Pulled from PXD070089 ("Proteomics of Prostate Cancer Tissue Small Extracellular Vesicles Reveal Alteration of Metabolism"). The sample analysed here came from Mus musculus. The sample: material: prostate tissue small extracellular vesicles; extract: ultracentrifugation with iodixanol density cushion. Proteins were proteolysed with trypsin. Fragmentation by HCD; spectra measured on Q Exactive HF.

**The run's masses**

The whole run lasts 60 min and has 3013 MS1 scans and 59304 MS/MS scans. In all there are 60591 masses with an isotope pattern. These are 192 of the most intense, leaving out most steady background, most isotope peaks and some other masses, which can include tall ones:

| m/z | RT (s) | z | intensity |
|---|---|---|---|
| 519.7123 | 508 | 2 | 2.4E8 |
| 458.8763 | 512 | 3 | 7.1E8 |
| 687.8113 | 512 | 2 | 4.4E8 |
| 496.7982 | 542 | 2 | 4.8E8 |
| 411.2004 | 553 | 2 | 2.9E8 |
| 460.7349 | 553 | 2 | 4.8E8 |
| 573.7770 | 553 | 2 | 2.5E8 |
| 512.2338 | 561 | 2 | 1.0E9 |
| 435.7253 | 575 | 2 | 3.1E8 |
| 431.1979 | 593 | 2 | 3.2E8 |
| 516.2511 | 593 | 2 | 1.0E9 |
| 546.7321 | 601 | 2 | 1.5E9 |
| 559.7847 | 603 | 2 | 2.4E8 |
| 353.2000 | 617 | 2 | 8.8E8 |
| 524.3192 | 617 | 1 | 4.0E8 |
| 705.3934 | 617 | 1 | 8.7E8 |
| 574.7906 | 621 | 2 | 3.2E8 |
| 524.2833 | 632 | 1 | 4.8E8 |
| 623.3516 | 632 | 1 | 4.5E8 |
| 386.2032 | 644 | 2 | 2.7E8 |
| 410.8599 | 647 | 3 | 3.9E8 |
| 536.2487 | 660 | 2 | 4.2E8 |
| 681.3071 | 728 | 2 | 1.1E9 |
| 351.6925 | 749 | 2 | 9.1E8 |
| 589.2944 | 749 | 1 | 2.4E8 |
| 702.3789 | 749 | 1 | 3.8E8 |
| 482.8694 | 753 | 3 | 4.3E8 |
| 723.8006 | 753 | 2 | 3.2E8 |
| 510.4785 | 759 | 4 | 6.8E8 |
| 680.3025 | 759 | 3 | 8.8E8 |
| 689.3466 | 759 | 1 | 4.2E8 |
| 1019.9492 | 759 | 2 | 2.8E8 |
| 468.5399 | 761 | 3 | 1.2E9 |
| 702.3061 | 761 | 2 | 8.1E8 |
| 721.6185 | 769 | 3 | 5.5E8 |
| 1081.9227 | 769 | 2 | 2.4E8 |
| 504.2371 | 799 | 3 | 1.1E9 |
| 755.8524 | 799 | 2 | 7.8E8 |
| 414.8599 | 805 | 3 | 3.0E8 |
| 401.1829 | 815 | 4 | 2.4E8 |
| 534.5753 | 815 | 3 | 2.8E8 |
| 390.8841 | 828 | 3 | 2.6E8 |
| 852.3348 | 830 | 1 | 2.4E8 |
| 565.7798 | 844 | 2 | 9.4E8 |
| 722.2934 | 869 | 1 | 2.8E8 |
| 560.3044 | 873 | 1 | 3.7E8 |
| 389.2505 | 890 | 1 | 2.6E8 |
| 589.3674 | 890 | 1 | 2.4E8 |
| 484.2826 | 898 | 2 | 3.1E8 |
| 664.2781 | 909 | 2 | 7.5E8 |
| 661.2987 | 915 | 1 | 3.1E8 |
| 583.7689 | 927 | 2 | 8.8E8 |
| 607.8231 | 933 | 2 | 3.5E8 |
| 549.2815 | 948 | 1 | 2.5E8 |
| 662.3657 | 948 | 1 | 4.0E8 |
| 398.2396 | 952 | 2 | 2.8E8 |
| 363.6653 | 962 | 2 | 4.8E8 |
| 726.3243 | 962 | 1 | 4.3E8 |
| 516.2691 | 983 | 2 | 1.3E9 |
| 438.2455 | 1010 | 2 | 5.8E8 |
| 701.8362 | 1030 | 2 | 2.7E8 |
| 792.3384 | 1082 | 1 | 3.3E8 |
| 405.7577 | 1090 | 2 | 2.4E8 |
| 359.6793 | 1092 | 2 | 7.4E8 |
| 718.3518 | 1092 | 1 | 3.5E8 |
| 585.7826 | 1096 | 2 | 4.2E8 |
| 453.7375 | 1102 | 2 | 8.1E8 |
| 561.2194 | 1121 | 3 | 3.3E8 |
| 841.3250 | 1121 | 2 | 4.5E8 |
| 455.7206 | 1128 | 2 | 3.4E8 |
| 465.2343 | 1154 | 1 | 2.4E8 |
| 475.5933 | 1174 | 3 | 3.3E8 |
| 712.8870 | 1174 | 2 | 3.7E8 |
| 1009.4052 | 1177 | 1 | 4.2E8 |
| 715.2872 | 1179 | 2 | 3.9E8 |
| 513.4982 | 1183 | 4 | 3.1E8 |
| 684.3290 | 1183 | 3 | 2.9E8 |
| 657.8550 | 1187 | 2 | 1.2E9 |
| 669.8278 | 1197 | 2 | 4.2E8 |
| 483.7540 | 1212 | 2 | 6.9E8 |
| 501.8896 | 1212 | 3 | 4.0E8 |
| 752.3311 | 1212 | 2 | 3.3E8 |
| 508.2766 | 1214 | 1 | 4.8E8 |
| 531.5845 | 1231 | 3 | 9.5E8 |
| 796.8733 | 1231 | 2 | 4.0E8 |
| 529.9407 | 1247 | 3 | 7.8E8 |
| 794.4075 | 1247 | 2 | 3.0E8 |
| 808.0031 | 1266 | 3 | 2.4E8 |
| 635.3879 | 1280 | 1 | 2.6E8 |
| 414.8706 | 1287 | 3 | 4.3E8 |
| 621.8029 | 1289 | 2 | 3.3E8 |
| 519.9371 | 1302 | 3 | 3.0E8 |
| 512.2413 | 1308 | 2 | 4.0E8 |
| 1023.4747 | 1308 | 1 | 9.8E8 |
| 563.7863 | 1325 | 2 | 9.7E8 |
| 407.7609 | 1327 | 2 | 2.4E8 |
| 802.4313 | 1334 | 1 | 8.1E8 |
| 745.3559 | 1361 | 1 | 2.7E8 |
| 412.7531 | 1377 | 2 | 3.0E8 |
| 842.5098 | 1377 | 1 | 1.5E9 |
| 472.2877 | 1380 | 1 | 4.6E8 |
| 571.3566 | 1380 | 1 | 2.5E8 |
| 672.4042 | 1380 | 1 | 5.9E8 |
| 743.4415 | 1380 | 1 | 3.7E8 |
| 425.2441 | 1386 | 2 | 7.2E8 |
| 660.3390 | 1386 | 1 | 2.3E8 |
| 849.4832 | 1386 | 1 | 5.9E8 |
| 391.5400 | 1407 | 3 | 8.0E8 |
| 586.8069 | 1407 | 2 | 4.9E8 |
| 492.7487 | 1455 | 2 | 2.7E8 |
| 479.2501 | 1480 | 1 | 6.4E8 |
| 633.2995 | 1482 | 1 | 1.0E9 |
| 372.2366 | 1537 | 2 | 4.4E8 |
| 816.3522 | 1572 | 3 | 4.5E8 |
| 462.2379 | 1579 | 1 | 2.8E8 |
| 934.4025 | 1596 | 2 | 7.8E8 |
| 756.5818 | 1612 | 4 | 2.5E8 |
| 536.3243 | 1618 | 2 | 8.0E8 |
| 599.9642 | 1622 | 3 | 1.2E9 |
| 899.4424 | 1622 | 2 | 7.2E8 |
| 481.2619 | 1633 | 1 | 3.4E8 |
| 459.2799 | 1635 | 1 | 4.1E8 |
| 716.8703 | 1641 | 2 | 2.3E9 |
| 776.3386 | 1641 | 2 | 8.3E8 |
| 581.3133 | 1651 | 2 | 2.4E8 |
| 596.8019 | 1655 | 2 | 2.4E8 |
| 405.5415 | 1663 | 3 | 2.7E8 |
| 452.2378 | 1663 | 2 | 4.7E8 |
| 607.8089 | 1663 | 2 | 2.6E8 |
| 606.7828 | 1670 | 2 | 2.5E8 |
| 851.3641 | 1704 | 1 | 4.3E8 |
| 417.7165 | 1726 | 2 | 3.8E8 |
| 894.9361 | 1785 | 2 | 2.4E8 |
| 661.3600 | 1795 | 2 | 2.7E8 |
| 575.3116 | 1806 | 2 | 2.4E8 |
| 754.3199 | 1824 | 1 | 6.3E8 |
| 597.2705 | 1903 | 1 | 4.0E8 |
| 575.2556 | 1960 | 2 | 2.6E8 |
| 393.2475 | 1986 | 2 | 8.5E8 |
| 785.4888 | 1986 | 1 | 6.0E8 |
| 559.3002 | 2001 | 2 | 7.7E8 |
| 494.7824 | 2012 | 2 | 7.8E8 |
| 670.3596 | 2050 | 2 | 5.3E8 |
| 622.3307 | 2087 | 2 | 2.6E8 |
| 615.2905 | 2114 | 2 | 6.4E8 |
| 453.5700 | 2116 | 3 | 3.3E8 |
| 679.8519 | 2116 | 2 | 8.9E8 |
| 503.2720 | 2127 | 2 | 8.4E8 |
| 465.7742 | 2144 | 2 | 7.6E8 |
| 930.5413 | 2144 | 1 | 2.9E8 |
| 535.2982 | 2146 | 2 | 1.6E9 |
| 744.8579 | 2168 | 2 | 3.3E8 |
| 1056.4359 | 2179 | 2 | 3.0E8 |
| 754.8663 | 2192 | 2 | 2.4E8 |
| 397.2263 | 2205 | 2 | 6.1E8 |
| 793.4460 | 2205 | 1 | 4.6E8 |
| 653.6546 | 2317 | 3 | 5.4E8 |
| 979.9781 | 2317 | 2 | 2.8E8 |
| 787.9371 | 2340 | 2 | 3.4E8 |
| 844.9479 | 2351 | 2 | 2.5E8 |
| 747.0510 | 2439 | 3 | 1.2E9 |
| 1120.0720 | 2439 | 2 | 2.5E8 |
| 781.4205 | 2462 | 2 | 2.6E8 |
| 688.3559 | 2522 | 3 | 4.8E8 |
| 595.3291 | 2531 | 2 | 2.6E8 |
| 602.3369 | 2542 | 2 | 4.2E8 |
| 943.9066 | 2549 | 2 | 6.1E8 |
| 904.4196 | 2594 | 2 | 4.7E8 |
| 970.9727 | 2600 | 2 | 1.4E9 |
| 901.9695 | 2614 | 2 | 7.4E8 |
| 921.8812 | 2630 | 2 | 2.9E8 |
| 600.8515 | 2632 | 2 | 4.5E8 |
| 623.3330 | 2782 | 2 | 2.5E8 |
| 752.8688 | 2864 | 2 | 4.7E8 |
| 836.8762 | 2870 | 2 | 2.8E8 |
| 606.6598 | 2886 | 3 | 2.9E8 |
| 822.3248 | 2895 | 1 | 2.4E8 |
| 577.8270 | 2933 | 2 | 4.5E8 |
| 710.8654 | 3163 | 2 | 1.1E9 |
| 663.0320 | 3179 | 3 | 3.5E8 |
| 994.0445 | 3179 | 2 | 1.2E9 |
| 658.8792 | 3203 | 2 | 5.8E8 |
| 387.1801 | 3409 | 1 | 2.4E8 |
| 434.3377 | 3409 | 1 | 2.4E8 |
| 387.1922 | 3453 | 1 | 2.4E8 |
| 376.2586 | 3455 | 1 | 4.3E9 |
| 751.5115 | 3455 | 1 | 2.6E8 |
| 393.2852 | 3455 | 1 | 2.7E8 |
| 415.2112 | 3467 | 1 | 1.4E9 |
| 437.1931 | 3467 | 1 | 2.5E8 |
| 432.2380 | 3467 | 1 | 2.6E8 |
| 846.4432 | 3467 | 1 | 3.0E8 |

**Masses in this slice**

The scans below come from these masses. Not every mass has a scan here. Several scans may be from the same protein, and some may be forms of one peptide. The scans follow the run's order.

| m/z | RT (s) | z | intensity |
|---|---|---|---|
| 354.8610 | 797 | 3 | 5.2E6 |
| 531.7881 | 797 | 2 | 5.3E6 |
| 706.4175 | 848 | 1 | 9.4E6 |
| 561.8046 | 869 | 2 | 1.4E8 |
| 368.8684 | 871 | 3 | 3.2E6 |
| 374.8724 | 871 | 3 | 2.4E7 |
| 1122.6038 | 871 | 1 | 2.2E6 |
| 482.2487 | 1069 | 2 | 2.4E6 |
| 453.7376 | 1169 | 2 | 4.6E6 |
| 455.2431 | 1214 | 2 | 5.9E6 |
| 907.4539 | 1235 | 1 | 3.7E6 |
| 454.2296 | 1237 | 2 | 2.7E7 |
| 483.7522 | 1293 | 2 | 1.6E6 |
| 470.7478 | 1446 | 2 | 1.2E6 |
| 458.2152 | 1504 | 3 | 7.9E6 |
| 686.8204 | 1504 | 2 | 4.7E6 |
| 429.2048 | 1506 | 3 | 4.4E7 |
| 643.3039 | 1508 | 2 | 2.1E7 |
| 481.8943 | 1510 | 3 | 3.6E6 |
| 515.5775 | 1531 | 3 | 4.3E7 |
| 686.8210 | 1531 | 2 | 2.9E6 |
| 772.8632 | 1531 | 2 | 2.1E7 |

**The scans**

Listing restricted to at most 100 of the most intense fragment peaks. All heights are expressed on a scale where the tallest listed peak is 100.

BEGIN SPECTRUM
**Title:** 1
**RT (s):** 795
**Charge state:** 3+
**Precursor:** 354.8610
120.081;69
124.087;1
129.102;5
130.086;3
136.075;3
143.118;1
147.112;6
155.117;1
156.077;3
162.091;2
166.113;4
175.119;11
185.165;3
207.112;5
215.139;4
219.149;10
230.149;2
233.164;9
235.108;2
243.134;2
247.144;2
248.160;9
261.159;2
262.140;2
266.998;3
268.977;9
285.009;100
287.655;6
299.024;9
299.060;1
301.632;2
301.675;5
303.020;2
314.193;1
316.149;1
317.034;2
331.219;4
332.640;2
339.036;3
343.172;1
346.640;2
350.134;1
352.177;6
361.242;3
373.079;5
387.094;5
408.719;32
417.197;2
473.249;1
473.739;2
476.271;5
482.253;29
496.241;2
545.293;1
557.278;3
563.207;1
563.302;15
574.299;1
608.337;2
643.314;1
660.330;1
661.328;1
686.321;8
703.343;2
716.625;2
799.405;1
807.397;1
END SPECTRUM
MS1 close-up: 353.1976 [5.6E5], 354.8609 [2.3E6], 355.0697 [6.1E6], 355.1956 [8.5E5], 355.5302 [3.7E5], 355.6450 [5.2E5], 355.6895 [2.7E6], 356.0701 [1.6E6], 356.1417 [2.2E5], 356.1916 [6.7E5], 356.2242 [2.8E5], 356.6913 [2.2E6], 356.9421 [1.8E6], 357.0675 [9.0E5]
Assignment: VFIENERR
Confidence: confident, 99%
From: Mucin-2 (Fcgbpl1, E9PVG8)
Peaks accounted for: imm. F (120.081) | y2++ (166.113) | y1+ (175.119) | internal-IE-CO (215.139) | a2+ (219.149) | internal-FI-CO (233.164) | internal-IE (243.134) | b2+ (247.144) | internal-FI (261.159) | y4++ (287.655) | y2-NH3+ (314.193) | y2+ (331.219) | y5-H2O++ (343.172) | y5++ (352.177) | y6++ (408.719) | y7-H2O++ (473.249) | y7-NH3++ (473.739) | y7++ (482.253) | y4-NH3+ (557.278) | y4+ (574.299) | y5-NH3+ (686.321) | y5+ (703.343) | y6-NH3+ (799.405)

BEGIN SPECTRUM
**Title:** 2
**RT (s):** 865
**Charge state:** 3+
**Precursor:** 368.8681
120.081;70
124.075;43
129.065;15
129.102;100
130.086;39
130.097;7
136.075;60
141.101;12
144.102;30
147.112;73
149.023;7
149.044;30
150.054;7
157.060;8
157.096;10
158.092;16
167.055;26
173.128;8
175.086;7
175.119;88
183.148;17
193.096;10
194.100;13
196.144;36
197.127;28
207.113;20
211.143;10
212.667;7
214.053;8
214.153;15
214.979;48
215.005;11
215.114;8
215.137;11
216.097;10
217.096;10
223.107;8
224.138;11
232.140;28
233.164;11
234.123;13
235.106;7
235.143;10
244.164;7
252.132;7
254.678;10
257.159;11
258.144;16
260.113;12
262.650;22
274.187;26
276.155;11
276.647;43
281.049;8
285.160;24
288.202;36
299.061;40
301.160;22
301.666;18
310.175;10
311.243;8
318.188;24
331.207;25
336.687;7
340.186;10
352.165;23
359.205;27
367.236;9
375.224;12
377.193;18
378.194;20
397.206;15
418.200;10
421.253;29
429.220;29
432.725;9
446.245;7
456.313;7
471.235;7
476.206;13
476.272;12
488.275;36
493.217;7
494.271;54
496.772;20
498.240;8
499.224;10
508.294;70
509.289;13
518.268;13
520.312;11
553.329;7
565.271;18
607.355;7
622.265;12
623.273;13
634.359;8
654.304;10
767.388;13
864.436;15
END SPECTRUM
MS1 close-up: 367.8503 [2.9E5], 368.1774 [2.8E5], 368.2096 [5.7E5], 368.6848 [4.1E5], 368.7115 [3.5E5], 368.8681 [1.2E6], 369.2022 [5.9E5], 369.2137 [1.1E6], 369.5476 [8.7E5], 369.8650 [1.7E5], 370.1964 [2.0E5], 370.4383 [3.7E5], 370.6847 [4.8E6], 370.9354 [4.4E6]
Assignment: RGSQS(-h2o)VSFVR
Confidence: probable, 90%
From: Mucin-2 (Fcgbpl1, E9PVG8)
Peaks accounted for: imm. F (120.081) | y1-NH3+ (158.092) | y1+ (175.119) | b4++ (215.114) | y2-NH3+ (257.159) | y2+ (274.187) | b3+ (301.160) | y3+ (421.253) | b4+ (429.220) | b5+ (498.240) | y4+ (508.294) | y5+ (607.355)

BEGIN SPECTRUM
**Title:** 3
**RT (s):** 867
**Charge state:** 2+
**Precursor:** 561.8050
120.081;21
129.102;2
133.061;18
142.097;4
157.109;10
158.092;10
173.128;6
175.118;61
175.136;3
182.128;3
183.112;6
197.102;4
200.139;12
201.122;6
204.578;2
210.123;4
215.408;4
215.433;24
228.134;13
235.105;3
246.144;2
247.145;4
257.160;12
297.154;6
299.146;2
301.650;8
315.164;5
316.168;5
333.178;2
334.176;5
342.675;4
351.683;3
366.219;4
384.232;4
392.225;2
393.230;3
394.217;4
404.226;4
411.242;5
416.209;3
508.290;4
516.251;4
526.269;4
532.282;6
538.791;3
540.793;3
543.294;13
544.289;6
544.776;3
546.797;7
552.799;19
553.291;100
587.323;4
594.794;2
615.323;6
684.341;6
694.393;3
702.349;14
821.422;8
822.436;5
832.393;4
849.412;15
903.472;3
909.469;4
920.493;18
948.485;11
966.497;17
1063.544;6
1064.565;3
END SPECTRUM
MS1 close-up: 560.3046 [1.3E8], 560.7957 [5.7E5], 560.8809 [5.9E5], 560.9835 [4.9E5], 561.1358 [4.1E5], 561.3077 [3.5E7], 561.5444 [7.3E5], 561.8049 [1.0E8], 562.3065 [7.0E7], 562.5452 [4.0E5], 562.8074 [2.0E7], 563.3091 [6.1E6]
Compared with scan 2, the neutral mass is about 18.01 Da heavier. Recurring here: scan 2's y1+ and y4+. Moved by the same mass: scan 2's b5+ to 516.251.
Assignment: RGSQSVSFVR
Confidence: confident, 99%
From: Mucin-2 (Fcgbpl1, E9PVG8)
Peaks accounted for: imm. F (120.081) | y1-H2O+ (157.109) | y1-NH3+ (158.092) | y1+ (175.118) | b2-NH3+ (197.102) | internal-SF (235.105) | internal-FV (247.145) | y2-NH3+ (257.160) | internal-QSV-H2O (297.154) | internal-QSV (315.164) | internal-VSF (334.176) | b7-H2O++ (342.675) | b7++ (351.683) | y3-NH3+ (404.226) | b8-H2O++ (416.209) | y4+ (508.290) | b5+ (516.251) | prec-H2O++ (552.799) | prec-NH3++ (553.291) | a6+ (587.323) | b6+ (615.323) | b7-H2O+ (684.341) | y6+ (694.393) | b7+ (702.349) | a8+ (821.422) | y7+ (822.436) | b8-NH3+ (832.393) | b8+ (849.412) | y8+ (909.469) | a9+ (920.493) | b9+ (948.485) | y9+ (966.497)

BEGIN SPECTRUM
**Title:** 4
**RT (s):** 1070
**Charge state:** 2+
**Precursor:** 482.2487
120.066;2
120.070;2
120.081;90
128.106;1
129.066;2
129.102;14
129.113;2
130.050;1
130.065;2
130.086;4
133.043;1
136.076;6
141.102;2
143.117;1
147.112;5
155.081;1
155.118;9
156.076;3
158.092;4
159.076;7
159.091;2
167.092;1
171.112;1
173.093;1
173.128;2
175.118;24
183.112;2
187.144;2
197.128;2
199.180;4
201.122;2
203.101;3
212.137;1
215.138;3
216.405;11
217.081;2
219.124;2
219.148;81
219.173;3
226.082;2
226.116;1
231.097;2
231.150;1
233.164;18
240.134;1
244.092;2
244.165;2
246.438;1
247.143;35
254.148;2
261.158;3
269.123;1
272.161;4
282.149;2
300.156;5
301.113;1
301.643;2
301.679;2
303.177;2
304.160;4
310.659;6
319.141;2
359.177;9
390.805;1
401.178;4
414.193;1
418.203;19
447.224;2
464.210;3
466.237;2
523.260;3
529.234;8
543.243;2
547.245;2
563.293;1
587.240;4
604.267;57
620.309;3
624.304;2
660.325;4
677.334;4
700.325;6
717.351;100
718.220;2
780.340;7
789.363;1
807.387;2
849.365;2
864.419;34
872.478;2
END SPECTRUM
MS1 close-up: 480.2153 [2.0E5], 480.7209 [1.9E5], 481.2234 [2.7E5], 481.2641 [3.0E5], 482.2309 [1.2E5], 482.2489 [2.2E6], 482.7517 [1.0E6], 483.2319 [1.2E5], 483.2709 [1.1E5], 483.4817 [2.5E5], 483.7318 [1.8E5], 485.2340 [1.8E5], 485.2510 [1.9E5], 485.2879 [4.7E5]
Relative to scan 1, the neutral mass is about 99.08 Da lighter. Recurring here: scan 1's b2+ and y1+. Shifted by that mass, divided by the ion's charge: that scan's y5+ to 604.267 (y4+ here), y6++ to 359.177 (y5++ here).
Assignment: VFIE(cam)NER
Confidence: likely, 75%
From: Mucin-2 (Fcgbpl1, E9PVG8), if the peptide is right
Peaks accounted for: imm. F (120.081) | imm. R (129.113) | y1-NH3+ (158.092) | y1+ (175.118) | a2+ (219.148) | internal-NE-H2O (226.082) | internal-FI-CO (233.164) | internal-NE (244.092) | b2+ (247.143) | internal-FI (261.158) | internal-IE(cam)-CO (272.161) | internal-IE(cam) (300.156) | internal-E(cam)N (301.113) | y2+ (304.160) | y5++ (359.177) | y3-NH3+ (401.178) | y3+ (418.203) | internal-FIE(cam) (447.224) | internal-IE(cam)NE (543.243) | y4-NH3+ (587.240) | y4+ (604.267) | y5-NH3+ (700.325) | y5+ (717.351) | y6+ (864.419)

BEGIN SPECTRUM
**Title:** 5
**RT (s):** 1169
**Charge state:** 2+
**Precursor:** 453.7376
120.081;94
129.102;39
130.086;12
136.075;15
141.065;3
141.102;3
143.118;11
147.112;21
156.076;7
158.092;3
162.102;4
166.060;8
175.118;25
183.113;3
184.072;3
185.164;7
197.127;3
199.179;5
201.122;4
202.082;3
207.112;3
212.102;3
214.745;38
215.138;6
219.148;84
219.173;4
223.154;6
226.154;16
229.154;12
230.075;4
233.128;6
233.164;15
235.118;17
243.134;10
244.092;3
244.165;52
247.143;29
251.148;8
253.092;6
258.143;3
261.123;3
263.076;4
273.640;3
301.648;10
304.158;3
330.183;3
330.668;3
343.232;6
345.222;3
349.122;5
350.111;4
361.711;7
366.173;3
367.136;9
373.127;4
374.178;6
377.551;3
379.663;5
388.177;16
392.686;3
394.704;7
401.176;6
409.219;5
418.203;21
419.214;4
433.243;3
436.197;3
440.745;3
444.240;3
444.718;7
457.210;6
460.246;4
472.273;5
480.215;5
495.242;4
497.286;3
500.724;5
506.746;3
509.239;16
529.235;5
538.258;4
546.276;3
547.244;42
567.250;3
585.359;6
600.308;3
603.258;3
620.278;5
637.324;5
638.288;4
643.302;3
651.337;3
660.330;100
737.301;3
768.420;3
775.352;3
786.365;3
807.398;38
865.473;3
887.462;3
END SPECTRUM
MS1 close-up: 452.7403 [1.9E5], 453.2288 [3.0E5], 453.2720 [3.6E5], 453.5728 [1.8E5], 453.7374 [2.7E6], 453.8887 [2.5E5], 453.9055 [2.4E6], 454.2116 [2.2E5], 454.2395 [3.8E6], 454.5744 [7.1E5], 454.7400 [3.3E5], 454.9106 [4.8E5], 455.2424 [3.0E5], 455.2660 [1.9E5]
Relative to scan 1, the neutral mass is about 156.10 Da lighter. Recurring here: that scan's b2+ and y1+. Shifted by that mass, divided by the ion's charge: scan 1's y4+ to 418.203 (y3+ here), y5+ to 547.244 (y4+ here), y6++ to 330.668 (y5++ here).
Assignment: VFIENER
Confidence: confident, 99%
From: Mucin-2 (Fcgbpl1, E9PVG8)
Peaks accounted for: imm. F (120.081) | y1-NH3+ (158.092) | y1+ (175.118) | internal-IE-CO (215.138) | a2+ (219.148) | internal-IE (243.134) | internal-EN (244.092) | b2+ (247.143) | y2+ (304.158) | y5++ (330.668) | y3-NH3+ (401.176) | y3+ (418.203) | y4-H2O+ (529.235) | y4+ (547.244) | y5-NH3+ (643.302) | y5+ (660.330) | y6+ (807.398)

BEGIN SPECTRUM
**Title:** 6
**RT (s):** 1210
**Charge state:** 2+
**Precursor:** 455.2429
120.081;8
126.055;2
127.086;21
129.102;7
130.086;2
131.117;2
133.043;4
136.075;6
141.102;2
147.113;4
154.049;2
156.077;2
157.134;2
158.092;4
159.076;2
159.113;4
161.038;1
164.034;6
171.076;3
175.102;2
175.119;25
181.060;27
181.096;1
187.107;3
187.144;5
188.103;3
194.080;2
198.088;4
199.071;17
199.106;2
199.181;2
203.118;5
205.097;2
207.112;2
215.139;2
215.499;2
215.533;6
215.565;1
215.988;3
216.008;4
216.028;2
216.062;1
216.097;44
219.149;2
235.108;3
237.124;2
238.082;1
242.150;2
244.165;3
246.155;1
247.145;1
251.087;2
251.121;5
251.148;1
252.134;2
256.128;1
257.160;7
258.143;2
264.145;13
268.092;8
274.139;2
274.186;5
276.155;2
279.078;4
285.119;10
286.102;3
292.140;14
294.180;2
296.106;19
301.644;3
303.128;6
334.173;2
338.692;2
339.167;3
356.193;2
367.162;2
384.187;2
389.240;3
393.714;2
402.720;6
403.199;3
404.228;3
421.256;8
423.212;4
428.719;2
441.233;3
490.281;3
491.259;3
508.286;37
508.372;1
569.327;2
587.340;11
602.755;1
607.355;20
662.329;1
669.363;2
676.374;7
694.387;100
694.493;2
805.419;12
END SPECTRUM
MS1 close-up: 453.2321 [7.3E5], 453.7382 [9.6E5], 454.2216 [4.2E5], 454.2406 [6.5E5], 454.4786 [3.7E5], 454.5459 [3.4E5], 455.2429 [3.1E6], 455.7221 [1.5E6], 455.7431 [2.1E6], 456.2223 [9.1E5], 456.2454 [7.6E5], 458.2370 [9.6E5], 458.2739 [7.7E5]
Relative to scan 3, the neutral mass is about 213.12 Da lighter. The peaks in common include scan 3's y1+, y4+ and y6+. Moved by the same mass: scan 3's b5+ to 303.128 (b3+ here).
Assignment: SQSVSFVR
Confidence: confident, 99%
From: Mucin-2 (Fcgbpl1, E9PVG8)
Peaks accounted for: imm. F (120.081) | y1-NH3+ (158.092) | internal-SV-CO (159.113) | y1+ (175.119) | internal-SV (187.107) | a2+ (188.103) | b2-H2O+ (198.088) | b2-NH3+ (199.071) | internal-SF-CO (207.112) | b2+ (216.097) | internal-FV-CO (219.149) | internal-SF (235.108) | internal-FV (247.145) | internal-SVS-H2O (256.128) | y2-NH3+ (257.160) | internal-SVS (274.139) | y2+ (274.186) | b3-H2O+ (285.119) | b3-NH3+ (286.102) | b3+ (303.128) | internal-VSF (334.173) | y6-H2O++ (338.692) | b4-H2O+ (384.187) | y7-H2O++ (402.720) | y3-NH3+ (404.228) | y3+ (421.256) | y4-H2O+ (490.281) | y4-NH3+ (491.259) | y4+ (508.286) | y5+ (607.355) | y6-H2O+ (676.374) | y6+ (694.387) | y7-NH3+ (805.419)

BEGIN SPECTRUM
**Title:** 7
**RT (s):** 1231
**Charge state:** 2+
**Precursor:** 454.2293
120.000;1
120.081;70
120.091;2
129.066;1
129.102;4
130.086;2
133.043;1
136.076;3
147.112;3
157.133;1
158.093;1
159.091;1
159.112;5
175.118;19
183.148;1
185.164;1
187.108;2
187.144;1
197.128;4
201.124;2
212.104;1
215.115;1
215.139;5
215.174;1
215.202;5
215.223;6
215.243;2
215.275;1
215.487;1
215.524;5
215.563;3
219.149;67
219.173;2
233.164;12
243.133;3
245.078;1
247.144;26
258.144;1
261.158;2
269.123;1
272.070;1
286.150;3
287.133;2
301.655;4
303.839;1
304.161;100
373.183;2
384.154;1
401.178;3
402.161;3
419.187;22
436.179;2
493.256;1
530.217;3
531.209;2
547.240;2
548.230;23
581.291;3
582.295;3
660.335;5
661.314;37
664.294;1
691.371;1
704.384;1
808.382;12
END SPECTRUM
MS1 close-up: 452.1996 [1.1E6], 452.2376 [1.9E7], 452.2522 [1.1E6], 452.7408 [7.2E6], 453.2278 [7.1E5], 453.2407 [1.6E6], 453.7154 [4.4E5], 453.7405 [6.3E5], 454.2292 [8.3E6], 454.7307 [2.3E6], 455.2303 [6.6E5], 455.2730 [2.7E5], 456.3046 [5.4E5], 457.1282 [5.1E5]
Against scan 5, this peptide measures about 0.98 Da heavier. Recurring here: that scan's b2+, y1+ and y2+. Shifted by that mass: scan 5's y3+ to 419.187, y4+ to 548.230, y5+ to 661.314, y6+ to 808.382.
Assignment: VFIEN(deam)ER
Confidence: confident, 99%
From: Mucin-2 (Fcgbpl1, E9PVG8)
Peaks accounted for: imm. F (120.081) | y1-NH3+ (158.093) | y1+ (175.118) | internal-IE-CO (215.139) | a2+ (219.149) | internal-FI-CO (233.164) | internal-IE (243.133) | internal-EN(deam) (245.078) | b2+ (247.144) | internal-FI (261.158) | y2-H2O+ (286.150) | y2-NH3+ (287.133) | y2+ (304.161) | y3-H2O+ (401.178) | y3-NH3+ (402.161) | y3+ (419.187) | y4-H2O+ (530.217) | y4+ (548.230) | y5+ (661.314) | y6+ (808.382)

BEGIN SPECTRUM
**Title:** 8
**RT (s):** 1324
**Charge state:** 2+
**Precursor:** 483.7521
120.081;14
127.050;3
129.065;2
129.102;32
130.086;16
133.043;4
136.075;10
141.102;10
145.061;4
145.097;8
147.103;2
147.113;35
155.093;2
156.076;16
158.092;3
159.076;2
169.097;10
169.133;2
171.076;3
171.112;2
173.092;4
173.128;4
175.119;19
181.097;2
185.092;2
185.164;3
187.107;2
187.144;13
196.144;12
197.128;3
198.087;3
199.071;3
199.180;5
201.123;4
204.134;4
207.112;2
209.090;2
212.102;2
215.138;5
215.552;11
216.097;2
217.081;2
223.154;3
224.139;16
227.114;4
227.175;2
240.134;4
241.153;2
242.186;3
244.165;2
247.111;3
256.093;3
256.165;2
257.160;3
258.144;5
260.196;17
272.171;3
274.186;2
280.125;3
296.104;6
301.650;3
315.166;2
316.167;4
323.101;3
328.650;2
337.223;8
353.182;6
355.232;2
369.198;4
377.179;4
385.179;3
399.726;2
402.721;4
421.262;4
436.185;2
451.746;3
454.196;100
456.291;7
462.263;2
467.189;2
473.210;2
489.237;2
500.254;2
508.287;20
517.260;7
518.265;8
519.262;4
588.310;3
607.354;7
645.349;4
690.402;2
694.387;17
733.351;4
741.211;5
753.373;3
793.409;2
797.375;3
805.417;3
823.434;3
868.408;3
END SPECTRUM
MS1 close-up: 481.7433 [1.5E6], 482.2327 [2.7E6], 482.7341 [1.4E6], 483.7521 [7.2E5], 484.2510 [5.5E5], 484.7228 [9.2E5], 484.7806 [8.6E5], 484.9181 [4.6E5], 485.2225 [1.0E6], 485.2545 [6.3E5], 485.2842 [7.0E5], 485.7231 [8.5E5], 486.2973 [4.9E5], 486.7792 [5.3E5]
Relative to scan 6, this peptide measures about 57.02 Da heavier. The peaks in common include that scan's y1+, y2+, y4+, y5+ and y6+.
Assignment: GSQSVSFVR
Confidence: confident, 99%
From: Mucin-2 (Fcgbpl1, E9PVG8)
Peaks accounted for: imm. F (120.081) | b2-H2O+ (127.050) | b2+ (145.061) | y1-NH3+ (158.092) | y1+ (175.119) | b3-NH3+ (256.093) | y2-NH3+ (257.160) | y2+ (274.186) | y7-H2O++ (402.721) | y4+ (508.287) | y5+ (607.354) | y6+ (694.387) | y7-NH3+ (805.417)

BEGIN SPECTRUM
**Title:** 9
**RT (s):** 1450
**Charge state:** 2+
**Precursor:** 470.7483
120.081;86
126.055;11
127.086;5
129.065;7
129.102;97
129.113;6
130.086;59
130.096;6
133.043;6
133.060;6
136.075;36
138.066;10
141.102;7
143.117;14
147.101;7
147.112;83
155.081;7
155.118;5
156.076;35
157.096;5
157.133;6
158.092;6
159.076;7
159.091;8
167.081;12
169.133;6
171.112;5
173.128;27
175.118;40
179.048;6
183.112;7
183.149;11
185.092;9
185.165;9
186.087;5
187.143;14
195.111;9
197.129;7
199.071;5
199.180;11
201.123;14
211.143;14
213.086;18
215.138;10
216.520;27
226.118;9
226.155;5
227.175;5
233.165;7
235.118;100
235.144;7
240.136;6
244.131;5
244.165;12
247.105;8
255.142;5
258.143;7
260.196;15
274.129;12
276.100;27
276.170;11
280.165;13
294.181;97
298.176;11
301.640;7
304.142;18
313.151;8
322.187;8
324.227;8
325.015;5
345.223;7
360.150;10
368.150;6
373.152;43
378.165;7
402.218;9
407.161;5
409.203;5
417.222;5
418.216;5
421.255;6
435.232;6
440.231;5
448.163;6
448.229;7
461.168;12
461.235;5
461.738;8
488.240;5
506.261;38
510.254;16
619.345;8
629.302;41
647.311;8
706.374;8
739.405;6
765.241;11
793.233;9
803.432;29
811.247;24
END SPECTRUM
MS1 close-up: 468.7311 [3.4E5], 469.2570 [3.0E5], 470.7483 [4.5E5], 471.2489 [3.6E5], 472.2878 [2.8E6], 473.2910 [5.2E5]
Assignment: HPSLPDFK
Confidence: confident, 99%
From: Mucin-2 (Fcgbpl1, E9PVG8)
Peaks accounted for: imm. F (120.081) | y1-H2O+ (129.102) | y1-NH3+ (130.086) | y1+ (147.112) | b2+ (235.118) | y2-H2O+ (276.170) | internal-PSL-H2O (280.165) | y2+ (294.181) | internal-PSL (298.176) | b3-H2O+ (304.142) | y7++ (402.218) | y3+ (409.203) | b4-H2O+ (417.222) | b4+ (435.232) | prec-H2O++ (461.738) | y4+ (506.261) | internal-PSLPD (510.254) | y5+ (619.345) | b6-H2O+ (629.302) | b6+ (647.311) | y6+ (706.374) | y7+ (803.432)

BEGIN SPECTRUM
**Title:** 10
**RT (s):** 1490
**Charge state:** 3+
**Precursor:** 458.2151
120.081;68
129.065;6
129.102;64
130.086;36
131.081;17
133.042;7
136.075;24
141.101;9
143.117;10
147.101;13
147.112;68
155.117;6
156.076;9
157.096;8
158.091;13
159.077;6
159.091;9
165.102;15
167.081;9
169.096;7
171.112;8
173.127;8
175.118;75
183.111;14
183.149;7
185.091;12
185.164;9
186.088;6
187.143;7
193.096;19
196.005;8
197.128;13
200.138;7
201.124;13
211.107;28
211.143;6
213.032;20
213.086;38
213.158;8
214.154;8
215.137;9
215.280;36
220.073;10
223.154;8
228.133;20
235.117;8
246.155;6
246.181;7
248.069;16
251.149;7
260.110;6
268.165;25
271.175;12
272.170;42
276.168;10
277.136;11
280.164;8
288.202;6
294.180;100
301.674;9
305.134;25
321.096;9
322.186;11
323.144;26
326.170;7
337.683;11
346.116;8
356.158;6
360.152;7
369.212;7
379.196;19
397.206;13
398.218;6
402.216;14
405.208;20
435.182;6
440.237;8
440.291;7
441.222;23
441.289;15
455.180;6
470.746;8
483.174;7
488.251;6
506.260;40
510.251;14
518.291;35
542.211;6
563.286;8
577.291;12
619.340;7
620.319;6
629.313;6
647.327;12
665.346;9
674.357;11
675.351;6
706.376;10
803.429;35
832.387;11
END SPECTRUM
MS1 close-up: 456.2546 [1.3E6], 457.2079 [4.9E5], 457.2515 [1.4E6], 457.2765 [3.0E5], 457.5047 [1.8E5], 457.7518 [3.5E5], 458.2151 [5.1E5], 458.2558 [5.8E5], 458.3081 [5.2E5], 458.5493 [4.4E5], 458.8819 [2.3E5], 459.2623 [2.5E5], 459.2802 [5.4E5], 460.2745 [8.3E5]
Relative to scan 9, the neutral mass is about 432.14 Da heavier. Recurring here: scan 9's y1+, y2+, y4+, y5+, y6+, y7+ and y7++.
Assignment: SC(cam)GQHPSLPDFK
Confidence: confident, 99%
From: Mucin-2 (Fcgbpl1, E9PVG8)
Peaks accounted for: imm. F (120.081) | y1-H2O+ (129.102) | y1-NH3+ (130.086) | imm. C(cam) (133.042) | y1+ (147.112) | a2+ (220.073) | b2+ (248.069) | y2-H2O+ (276.168) | y2+ (294.180) | internal-GQH (323.144) | internal-LPD (326.170) | internal-C(cam)GQ (346.116) | internal-PDF (360.152) | y7++ (402.216) | y8++ (470.746) | internal-C(cam)GQH (483.174) | y4-H2O+ (488.251) | y4+ (506.260) | internal-PSLPD (510.251) | y10++ (563.286) | y5+ (619.340) | y6+ (706.376) | y7+ (803.429)

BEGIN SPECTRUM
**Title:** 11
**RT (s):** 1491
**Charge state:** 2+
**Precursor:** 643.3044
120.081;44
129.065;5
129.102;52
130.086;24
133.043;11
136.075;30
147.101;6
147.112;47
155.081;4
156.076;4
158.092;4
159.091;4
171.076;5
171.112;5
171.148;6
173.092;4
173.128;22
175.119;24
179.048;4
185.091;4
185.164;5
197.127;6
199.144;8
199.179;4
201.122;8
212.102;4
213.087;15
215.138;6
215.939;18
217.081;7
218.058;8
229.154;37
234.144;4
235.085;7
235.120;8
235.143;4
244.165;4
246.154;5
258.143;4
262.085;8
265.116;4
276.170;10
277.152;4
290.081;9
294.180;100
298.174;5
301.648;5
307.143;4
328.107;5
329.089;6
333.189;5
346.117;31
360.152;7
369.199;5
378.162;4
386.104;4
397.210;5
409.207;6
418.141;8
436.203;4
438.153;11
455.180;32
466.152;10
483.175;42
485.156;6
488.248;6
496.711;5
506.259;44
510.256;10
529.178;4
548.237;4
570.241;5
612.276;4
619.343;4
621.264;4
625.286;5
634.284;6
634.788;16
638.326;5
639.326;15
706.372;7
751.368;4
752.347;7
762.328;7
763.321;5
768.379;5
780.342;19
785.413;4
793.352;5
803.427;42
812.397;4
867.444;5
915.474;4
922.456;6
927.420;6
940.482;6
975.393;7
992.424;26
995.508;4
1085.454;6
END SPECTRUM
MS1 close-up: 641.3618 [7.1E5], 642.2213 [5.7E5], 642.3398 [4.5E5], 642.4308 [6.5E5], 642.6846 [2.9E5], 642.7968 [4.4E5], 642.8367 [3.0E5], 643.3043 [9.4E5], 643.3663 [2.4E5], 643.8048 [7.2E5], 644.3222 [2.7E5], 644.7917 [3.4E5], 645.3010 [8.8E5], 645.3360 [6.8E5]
Against scan 10, the neutral mass is about 87.03 Da lighter. Shared peaks include scan 10's y1+, y2+, y4+, y5+, y6+ and y7+.
Assignment: C(cam)GQHPSLPDFK
Confidence: confident, 99%
From: Mucin-2 (Fcgbpl1, E9PVG8)
Peaks accounted for: imm. F (120.081) | y1-H2O+ (129.102) | y1-NH3+ (130.086) | a1+ (133.043) | y1+ (147.112) | internal-SL-CO (173.128) | internal-PS (185.091) | internal-SL (201.122) | internal-PD (213.087) | b2+ (218.058) | internal-HP (235.120) | y2-H2O+ (276.170) | y2-NH3+ (277.152) | y2+ (294.180) | internal-PSL (298.174) | b3-H2O+ (328.107) | b3-NH3+ (329.089) | b3+ (346.117) | internal-PDF (360.152) | y3+ (409.207) | a4+ (455.180) | b4-NH3+ (466.152) | b4+ (483.175) | y4-H2O+ (488.248) | b9++ (496.711) | y4+ (506.259) | internal-PSLPD (510.256) | y5+ (619.343) | prec-NH3++ (634.788) | y6+ (706.372) | a7+ (752.347) | b7-H2O+ (762.328) | b7-NH3+ (763.321) | b7+ (780.342) | y7-H2O+ (785.413) | y7+ (803.427) | y8+ (940.482) | b9-NH3+ (975.393) | b9+ (992.424)

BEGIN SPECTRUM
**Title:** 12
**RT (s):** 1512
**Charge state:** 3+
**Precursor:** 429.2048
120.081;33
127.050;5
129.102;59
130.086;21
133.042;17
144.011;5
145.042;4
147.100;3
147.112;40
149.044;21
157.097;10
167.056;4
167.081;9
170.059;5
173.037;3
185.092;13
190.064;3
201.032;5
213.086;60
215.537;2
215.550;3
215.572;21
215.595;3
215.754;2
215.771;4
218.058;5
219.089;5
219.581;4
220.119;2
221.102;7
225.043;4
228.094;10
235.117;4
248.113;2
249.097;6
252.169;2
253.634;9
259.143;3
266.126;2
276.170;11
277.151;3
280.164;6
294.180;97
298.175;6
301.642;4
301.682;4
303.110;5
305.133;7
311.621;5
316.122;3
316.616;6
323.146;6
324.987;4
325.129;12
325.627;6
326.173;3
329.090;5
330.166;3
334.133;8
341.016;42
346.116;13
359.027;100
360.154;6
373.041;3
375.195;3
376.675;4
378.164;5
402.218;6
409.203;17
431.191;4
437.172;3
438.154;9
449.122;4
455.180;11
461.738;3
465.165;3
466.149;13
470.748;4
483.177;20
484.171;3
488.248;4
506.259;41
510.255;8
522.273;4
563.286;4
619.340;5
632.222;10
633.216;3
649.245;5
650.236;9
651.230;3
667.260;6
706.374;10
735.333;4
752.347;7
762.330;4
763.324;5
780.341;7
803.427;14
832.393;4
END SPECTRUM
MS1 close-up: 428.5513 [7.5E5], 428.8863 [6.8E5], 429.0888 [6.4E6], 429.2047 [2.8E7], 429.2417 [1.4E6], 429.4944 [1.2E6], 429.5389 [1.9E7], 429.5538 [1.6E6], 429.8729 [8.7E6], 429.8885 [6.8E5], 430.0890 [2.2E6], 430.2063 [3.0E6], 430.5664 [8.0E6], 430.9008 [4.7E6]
The same neutral mass as scan 11, in a different charge state and at about the same time. Recurring here: scan 11's b7+, y1+, y2+, y3+, y4+, y5+, y6+ and y7+.
Assignment: C(cam)GQHPSLPDFK
Confidence: confident, 99%
From: Mucin-2 (Fcgbpl1, E9PVG8)
Peaks accounted for: imm. F (120.081) | y1-H2O+ (129.102) | y1-NH3+ (130.086) | a1+ (133.042) | y1+ (147.112) | internal-PS-CO (157.097) | internal-PS-H2O (167.081) | internal-PS (185.092) | a2+ (190.064) | internal-PD (213.086) | b2+ (218.058) | internal-HP (235.117) | y4++ (253.634) | internal-QH (266.126) | y2-H2O+ (276.170) | y2-NH3+ (277.151) | internal-PSL-H2O (280.164) | y2+ (294.180) | internal-PSL (298.175) | internal-GQH (323.146) | b6-H2O++ (325.129) | b3-NH3+ (329.090) | b6++ (334.133) | b3+ (346.116) | internal-PDF (360.154) | y7++ (402.218) | y3+ (409.203) | a4+ (455.180) | y8-H2O++ (461.738) | b4-H2O+ (465.165) | b4-NH3+ (466.149) | y8++ (470.748) | b4+ (483.177) | y4-H2O+ (488.248) | y4+ (506.259) | internal-PSLPD (510.255) | y10++ (563.286) | y5+ (619.340) | b6-H2O+ (649.245) | b6-NH3+ (650.236) | b6+ (667.260) | y6+ (706.374) | a7+ (752.347) | b7-H2O+ (762.330) | b7-NH3+ (763.324) | b7+ (780.341) | y7+ (803.427)

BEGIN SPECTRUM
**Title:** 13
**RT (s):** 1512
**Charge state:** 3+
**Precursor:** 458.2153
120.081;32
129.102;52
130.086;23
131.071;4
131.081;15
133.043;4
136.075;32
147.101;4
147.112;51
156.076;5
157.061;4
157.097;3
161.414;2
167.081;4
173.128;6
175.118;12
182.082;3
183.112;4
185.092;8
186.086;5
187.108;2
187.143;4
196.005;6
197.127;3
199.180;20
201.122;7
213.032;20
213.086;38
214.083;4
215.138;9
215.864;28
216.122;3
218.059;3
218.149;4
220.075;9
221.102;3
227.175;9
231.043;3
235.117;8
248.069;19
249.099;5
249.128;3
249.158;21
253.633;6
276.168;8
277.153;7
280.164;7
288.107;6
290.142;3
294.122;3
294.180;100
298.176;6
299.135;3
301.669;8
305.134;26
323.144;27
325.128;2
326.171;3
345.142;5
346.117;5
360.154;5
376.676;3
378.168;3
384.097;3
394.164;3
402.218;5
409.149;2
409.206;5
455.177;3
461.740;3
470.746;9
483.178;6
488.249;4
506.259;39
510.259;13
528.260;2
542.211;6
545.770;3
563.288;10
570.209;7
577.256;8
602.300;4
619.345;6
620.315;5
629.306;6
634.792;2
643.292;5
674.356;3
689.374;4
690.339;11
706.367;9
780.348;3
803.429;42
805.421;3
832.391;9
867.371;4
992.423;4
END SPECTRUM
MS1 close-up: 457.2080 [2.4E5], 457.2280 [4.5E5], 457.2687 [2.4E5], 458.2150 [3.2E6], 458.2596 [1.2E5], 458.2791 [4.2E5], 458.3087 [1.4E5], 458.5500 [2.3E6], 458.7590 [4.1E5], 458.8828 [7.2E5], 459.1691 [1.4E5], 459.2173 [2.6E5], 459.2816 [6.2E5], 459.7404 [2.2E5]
The same precursor as scan 10 and at about the same time. Shared peaks include that scan's y2+, y4+, y5+, y6+, y7+, y7++, y8++ and y10++.
Assignment: SC(cam)GQHPSLPDFK
Confidence: confident, 99%
From: Mucin-2 (Fcgbpl1, E9PVG8)
Peaks accounted for: imm. F (120.081) | y1-H2O+ (129.102) | y1-NH3+ (130.086) | imm. C(cam) (133.043) | y1+ (147.112) | internal-PS-CO (157.097) | internal-PS-H2O (167.081) | internal-SL-CO (173.128) | internal-SL-H2O (183.112) | internal-PS (185.092) | internal-GQ (186.086) | internal-SL (201.122) | internal-PD (213.086) | internal-C(cam)G (218.059) | a2+ (220.075) | internal-HP (235.117) | b2+ (248.069) | y4++ (253.633) | y2-H2O+ (276.168) | y2-NH3+ (277.153) | internal-PSL-H2O (280.164) | y2+ (294.180) | internal-PSL (298.176) | internal-GQH (323.144) | b6-H2O++ (325.128) | internal-LPD (326.171) | internal-C(cam)GQ (346.117) | internal-PDF (360.154) | y7++ (402.218) | y3+ (409.206) | y8-H2O++ (461.740) | y8++ (470.746) | internal-C(cam)GQH (483.178) | y4-H2O+ (488.249) | y4+ (506.259) | a5+ (542.211) | y10++ (563.288) | b5+ (570.209) | y5+ (619.345) | y11-NH3++ (634.792) | y11++ (643.292) | y6+ (706.367) | y7+ (803.429) | b8+ (867.371)

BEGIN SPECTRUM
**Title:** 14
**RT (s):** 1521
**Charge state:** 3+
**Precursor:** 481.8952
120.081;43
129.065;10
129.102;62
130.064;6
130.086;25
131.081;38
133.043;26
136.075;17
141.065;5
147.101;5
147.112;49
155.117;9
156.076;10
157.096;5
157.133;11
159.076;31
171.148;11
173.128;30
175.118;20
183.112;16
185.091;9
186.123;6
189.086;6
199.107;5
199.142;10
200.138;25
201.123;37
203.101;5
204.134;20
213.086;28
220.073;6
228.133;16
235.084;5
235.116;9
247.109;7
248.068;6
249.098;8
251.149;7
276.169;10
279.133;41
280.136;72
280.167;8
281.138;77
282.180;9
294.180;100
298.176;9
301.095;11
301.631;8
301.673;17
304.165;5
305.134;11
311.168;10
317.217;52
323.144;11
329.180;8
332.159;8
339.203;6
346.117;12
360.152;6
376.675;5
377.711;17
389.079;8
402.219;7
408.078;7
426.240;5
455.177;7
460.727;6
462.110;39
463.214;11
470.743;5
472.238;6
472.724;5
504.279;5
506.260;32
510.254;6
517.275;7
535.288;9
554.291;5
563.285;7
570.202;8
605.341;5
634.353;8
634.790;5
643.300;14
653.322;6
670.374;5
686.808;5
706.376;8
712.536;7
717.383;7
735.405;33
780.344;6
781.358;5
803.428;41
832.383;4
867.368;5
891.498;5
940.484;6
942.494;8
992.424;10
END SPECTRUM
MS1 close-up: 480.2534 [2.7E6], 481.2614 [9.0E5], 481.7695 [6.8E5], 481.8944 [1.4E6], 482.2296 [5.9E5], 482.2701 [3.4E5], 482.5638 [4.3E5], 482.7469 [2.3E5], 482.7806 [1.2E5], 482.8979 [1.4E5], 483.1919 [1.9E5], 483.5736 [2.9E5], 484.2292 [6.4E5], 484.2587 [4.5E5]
Relative to scan 13, this peptide measures about 71.04 Da heavier. Recurring here: that scan's y2+, y4+, y6+, y7+, y7++, y8++, y10++ and y11++.
Assignment: ASC(cam)GQHPSLPDFK
Confidence: confident, 99%
From: Mucin-2 (Fcgbpl1, E9PVG8)
Peaks accounted for: imm. F (120.081) | y1-H2O+ (129.102) | y1-NH3+ (130.086) | a2+ (131.081) | imm. C(cam) (133.043) | b2-H2O+ (141.065) | y1+ (147.112) | b2+ (159.076) | y2-H2O+ (276.169) | internal-PSL-H2O (280.167) | y2+ (294.180) | internal-PSL (298.176) | b3-H2O+ (301.095) | internal-GQH (323.144) | internal-C(cam)GQ (346.117) | internal-PDF (360.152) | y7++ (402.219) | y8++ (470.743) | y4+ (506.260) | internal-PSLPD (510.254) | y10++ (563.285) | y11-NH3++ (634.790) | y11++ (643.300) | y12++ (686.808) | y6+ (706.376) | y7+ (803.428) | y8+ (940.484)

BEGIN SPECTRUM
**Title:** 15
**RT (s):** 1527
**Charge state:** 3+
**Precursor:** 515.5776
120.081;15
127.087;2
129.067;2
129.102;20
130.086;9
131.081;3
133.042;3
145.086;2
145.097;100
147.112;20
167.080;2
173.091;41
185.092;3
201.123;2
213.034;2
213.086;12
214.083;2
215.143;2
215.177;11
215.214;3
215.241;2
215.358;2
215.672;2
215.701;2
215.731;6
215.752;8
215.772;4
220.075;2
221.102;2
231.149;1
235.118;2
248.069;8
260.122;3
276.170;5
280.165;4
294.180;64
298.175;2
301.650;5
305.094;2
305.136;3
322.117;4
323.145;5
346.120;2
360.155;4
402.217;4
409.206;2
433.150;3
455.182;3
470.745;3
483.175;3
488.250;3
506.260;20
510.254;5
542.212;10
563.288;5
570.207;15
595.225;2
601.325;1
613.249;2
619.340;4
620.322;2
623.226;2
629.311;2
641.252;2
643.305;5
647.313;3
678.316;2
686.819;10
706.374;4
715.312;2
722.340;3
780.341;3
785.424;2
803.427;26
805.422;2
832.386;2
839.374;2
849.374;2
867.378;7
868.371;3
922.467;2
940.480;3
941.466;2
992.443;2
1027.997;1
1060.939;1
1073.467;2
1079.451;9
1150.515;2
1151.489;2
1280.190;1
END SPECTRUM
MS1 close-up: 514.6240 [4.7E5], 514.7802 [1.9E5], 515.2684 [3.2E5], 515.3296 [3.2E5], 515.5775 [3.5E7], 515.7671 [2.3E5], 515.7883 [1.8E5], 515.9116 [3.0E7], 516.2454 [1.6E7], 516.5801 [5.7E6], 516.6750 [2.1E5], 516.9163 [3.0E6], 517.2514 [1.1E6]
Relative to scan 14, this peptide measures about 101.05 Da heavier. The peaks in common include scan 14's y6+, y7+, y7++, y8+, y8++, y10++, y11++ and y12++. Moved by the same mass: scan 14's b2+ to 260.122 (b3+ here).
Assignment: TASC(cam)GQHPSLPDFK
Confidence: confident, 99%
From: Mucin-2 (Fcgbpl1, E9PVG8)
Peaks accounted for: imm. F (120.081) | y1-H2O+ (129.102) | y1-NH3+ (130.086) | imm. C(cam) (133.042) | a2+ (145.097) | y1+ (147.112) | internal-PS-H2O (167.080) | b2+ (173.091) | internal-PS (185.092) | internal-SL (201.123) | internal-PD (213.086) | internal-SC(cam)-CO (220.075) | internal-HP (235.118) | internal-SC(cam) (248.069) | b3+ (260.122) | y2-H2O+ (276.170) | internal-PSL-H2O (280.165) | y2+ (294.180) | internal-PSL (298.175) | internal-GQH (323.145) | internal-PDF (360.155) | y7++ (402.217) | y3+ (409.206) | internal-SC(cam)GQ (433.150) | b9-NH3++ (455.182) | y8++ (470.745) | internal-C(cam)GQH (483.175) | y4-H2O+ (488.250) | y4+ (506.260) | internal-PSLPD (510.254) | y10++ (563.288) | y5-H2O+ (601.325) | y5+ (619.340) | y11++ (643.305) | y12++ (686.819) | y6+ (706.374) | y13++ (722.340) | y7-H2O+ (785.424) | y7+ (803.427) | y8-H2O+ (922.467) | y8+ (940.480)

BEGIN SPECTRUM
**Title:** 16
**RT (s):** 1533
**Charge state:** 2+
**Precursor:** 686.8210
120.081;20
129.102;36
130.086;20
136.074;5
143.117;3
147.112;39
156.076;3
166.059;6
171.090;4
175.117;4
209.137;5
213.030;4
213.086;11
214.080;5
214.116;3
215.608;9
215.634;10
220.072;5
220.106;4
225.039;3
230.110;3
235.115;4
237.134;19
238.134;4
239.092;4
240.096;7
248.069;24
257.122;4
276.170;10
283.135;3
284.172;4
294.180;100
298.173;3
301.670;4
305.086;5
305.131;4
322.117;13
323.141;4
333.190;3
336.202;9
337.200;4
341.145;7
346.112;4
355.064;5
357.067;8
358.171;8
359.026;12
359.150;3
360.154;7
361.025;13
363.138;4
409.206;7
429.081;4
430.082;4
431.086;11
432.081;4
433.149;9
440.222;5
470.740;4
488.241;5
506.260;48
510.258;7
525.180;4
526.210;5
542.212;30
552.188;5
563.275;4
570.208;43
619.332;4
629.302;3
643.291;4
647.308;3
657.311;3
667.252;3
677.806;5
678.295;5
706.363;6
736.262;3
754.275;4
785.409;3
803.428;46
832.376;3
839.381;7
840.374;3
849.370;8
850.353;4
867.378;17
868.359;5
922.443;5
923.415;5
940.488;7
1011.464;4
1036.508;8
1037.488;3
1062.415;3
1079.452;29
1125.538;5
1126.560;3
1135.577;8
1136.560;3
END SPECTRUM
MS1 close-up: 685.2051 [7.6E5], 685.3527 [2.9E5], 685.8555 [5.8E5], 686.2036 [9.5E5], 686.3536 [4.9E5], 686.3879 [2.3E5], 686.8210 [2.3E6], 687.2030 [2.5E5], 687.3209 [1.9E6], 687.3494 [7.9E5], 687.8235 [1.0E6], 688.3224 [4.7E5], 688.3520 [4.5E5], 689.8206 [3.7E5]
The same neutral mass as scan 13, at another charge and at about the same time. Shared peaks include that scan's b5+, b8+, y1+, y2+, y3+, y4+, y7+ and y8++.
Assignment: SC(cam)GQHPSLPDFK
Confidence: confident, 99%
From: Mucin-2 (Fcgbpl1, E9PVG8)
Peaks accounted for: imm. F (120.081) | y1-H2O+ (129.102) | y1-NH3+ (130.086) | y1+ (147.112) | internal-PD (213.086) | a2+ (220.072) | b2+ (248.069) | y2-H2O+ (276.170) | y2+ (294.180) | internal-PSL (298.173) | b3+ (305.086) | internal-PDF (360.154) | y3+ (409.206) | b4+ (433.149) | y8++ (470.740) | y4+ (506.260) | a5+ (542.212) | b5+ (570.208) | b6+ (667.252) | prec-H2O++ (677.806) | prec-NH3++ (678.295) | y7-H2O+ (785.409) | y7+ (803.428) | a8+ (839.381) | b8-H2O+ (849.370) | b8-NH3+ (850.353) | b8+ (867.378) | y8+ (940.488) | b10-NH3+ (1062.415) | b10+ (1079.452)

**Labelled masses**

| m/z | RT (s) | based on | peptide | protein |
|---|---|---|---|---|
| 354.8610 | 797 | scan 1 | VFIENERR | Fcgbpl1 |
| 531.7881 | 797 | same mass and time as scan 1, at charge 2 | VFIENERR | Fcgbpl1 |
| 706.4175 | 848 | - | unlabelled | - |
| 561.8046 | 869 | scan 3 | RGSQSVSFVR | Fcgbpl1 |
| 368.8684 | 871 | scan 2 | RGSQS(-h2o)VSFVR | Fcgbpl1 |
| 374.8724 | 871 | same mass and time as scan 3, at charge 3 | RGSQSVSFVR | Fcgbpl1 |
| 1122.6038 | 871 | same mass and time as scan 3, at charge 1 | RGSQSVSFVR | Fcgbpl1 |
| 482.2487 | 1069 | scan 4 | VFIE(cam)NER (uncertain) | Fcgbpl1, if the peptide is right |
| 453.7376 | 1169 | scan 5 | VFIENER | Fcgbpl1 |
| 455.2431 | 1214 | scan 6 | SQSVSFVR | Fcgbpl1 |
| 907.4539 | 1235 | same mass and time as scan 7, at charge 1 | VFIEN(deam)ER | Fcgbpl1 |
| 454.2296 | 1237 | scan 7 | VFIEN(deam)ER | Fcgbpl1 |
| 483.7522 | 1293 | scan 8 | GSQSVSFVR | Fcgbpl1 |
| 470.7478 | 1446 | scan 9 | HPSLPDFK | Fcgbpl1 |
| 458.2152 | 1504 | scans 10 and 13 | SC(cam)GQHPSLPDFK | Fcgbpl1 |
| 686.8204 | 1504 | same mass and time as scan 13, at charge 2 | SC(cam)GQHPSLPDFK | Fcgbpl1 |
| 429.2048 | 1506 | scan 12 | C(cam)GQHPSLPDFK | Fcgbpl1 |
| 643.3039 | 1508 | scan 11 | C(cam)GQHPSLPDFK | Fcgbpl1 |
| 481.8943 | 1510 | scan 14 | ASC(cam)GQHPSLPDFK | Fcgbpl1 |
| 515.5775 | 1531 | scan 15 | TASC(cam)GQHPSLPDFK | Fcgbpl1 |
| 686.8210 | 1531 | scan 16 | SC(cam)GQHPSLPDFK | Fcgbpl1 |
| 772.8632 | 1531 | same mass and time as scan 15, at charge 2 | TASC(cam)GQHPSLPDFK | Fcgbpl1 |

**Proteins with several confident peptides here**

- Scans 1, 2, 3, 5, 6, 7, 8, 9, 10, 11, 12, 13, 14, 15 and 16: 10 peptides of Mucin-2 (Fcgbpl1, E9PVG8). These scans cover residues 475-505 of its 2581 residues. Scan 4 may belong here too.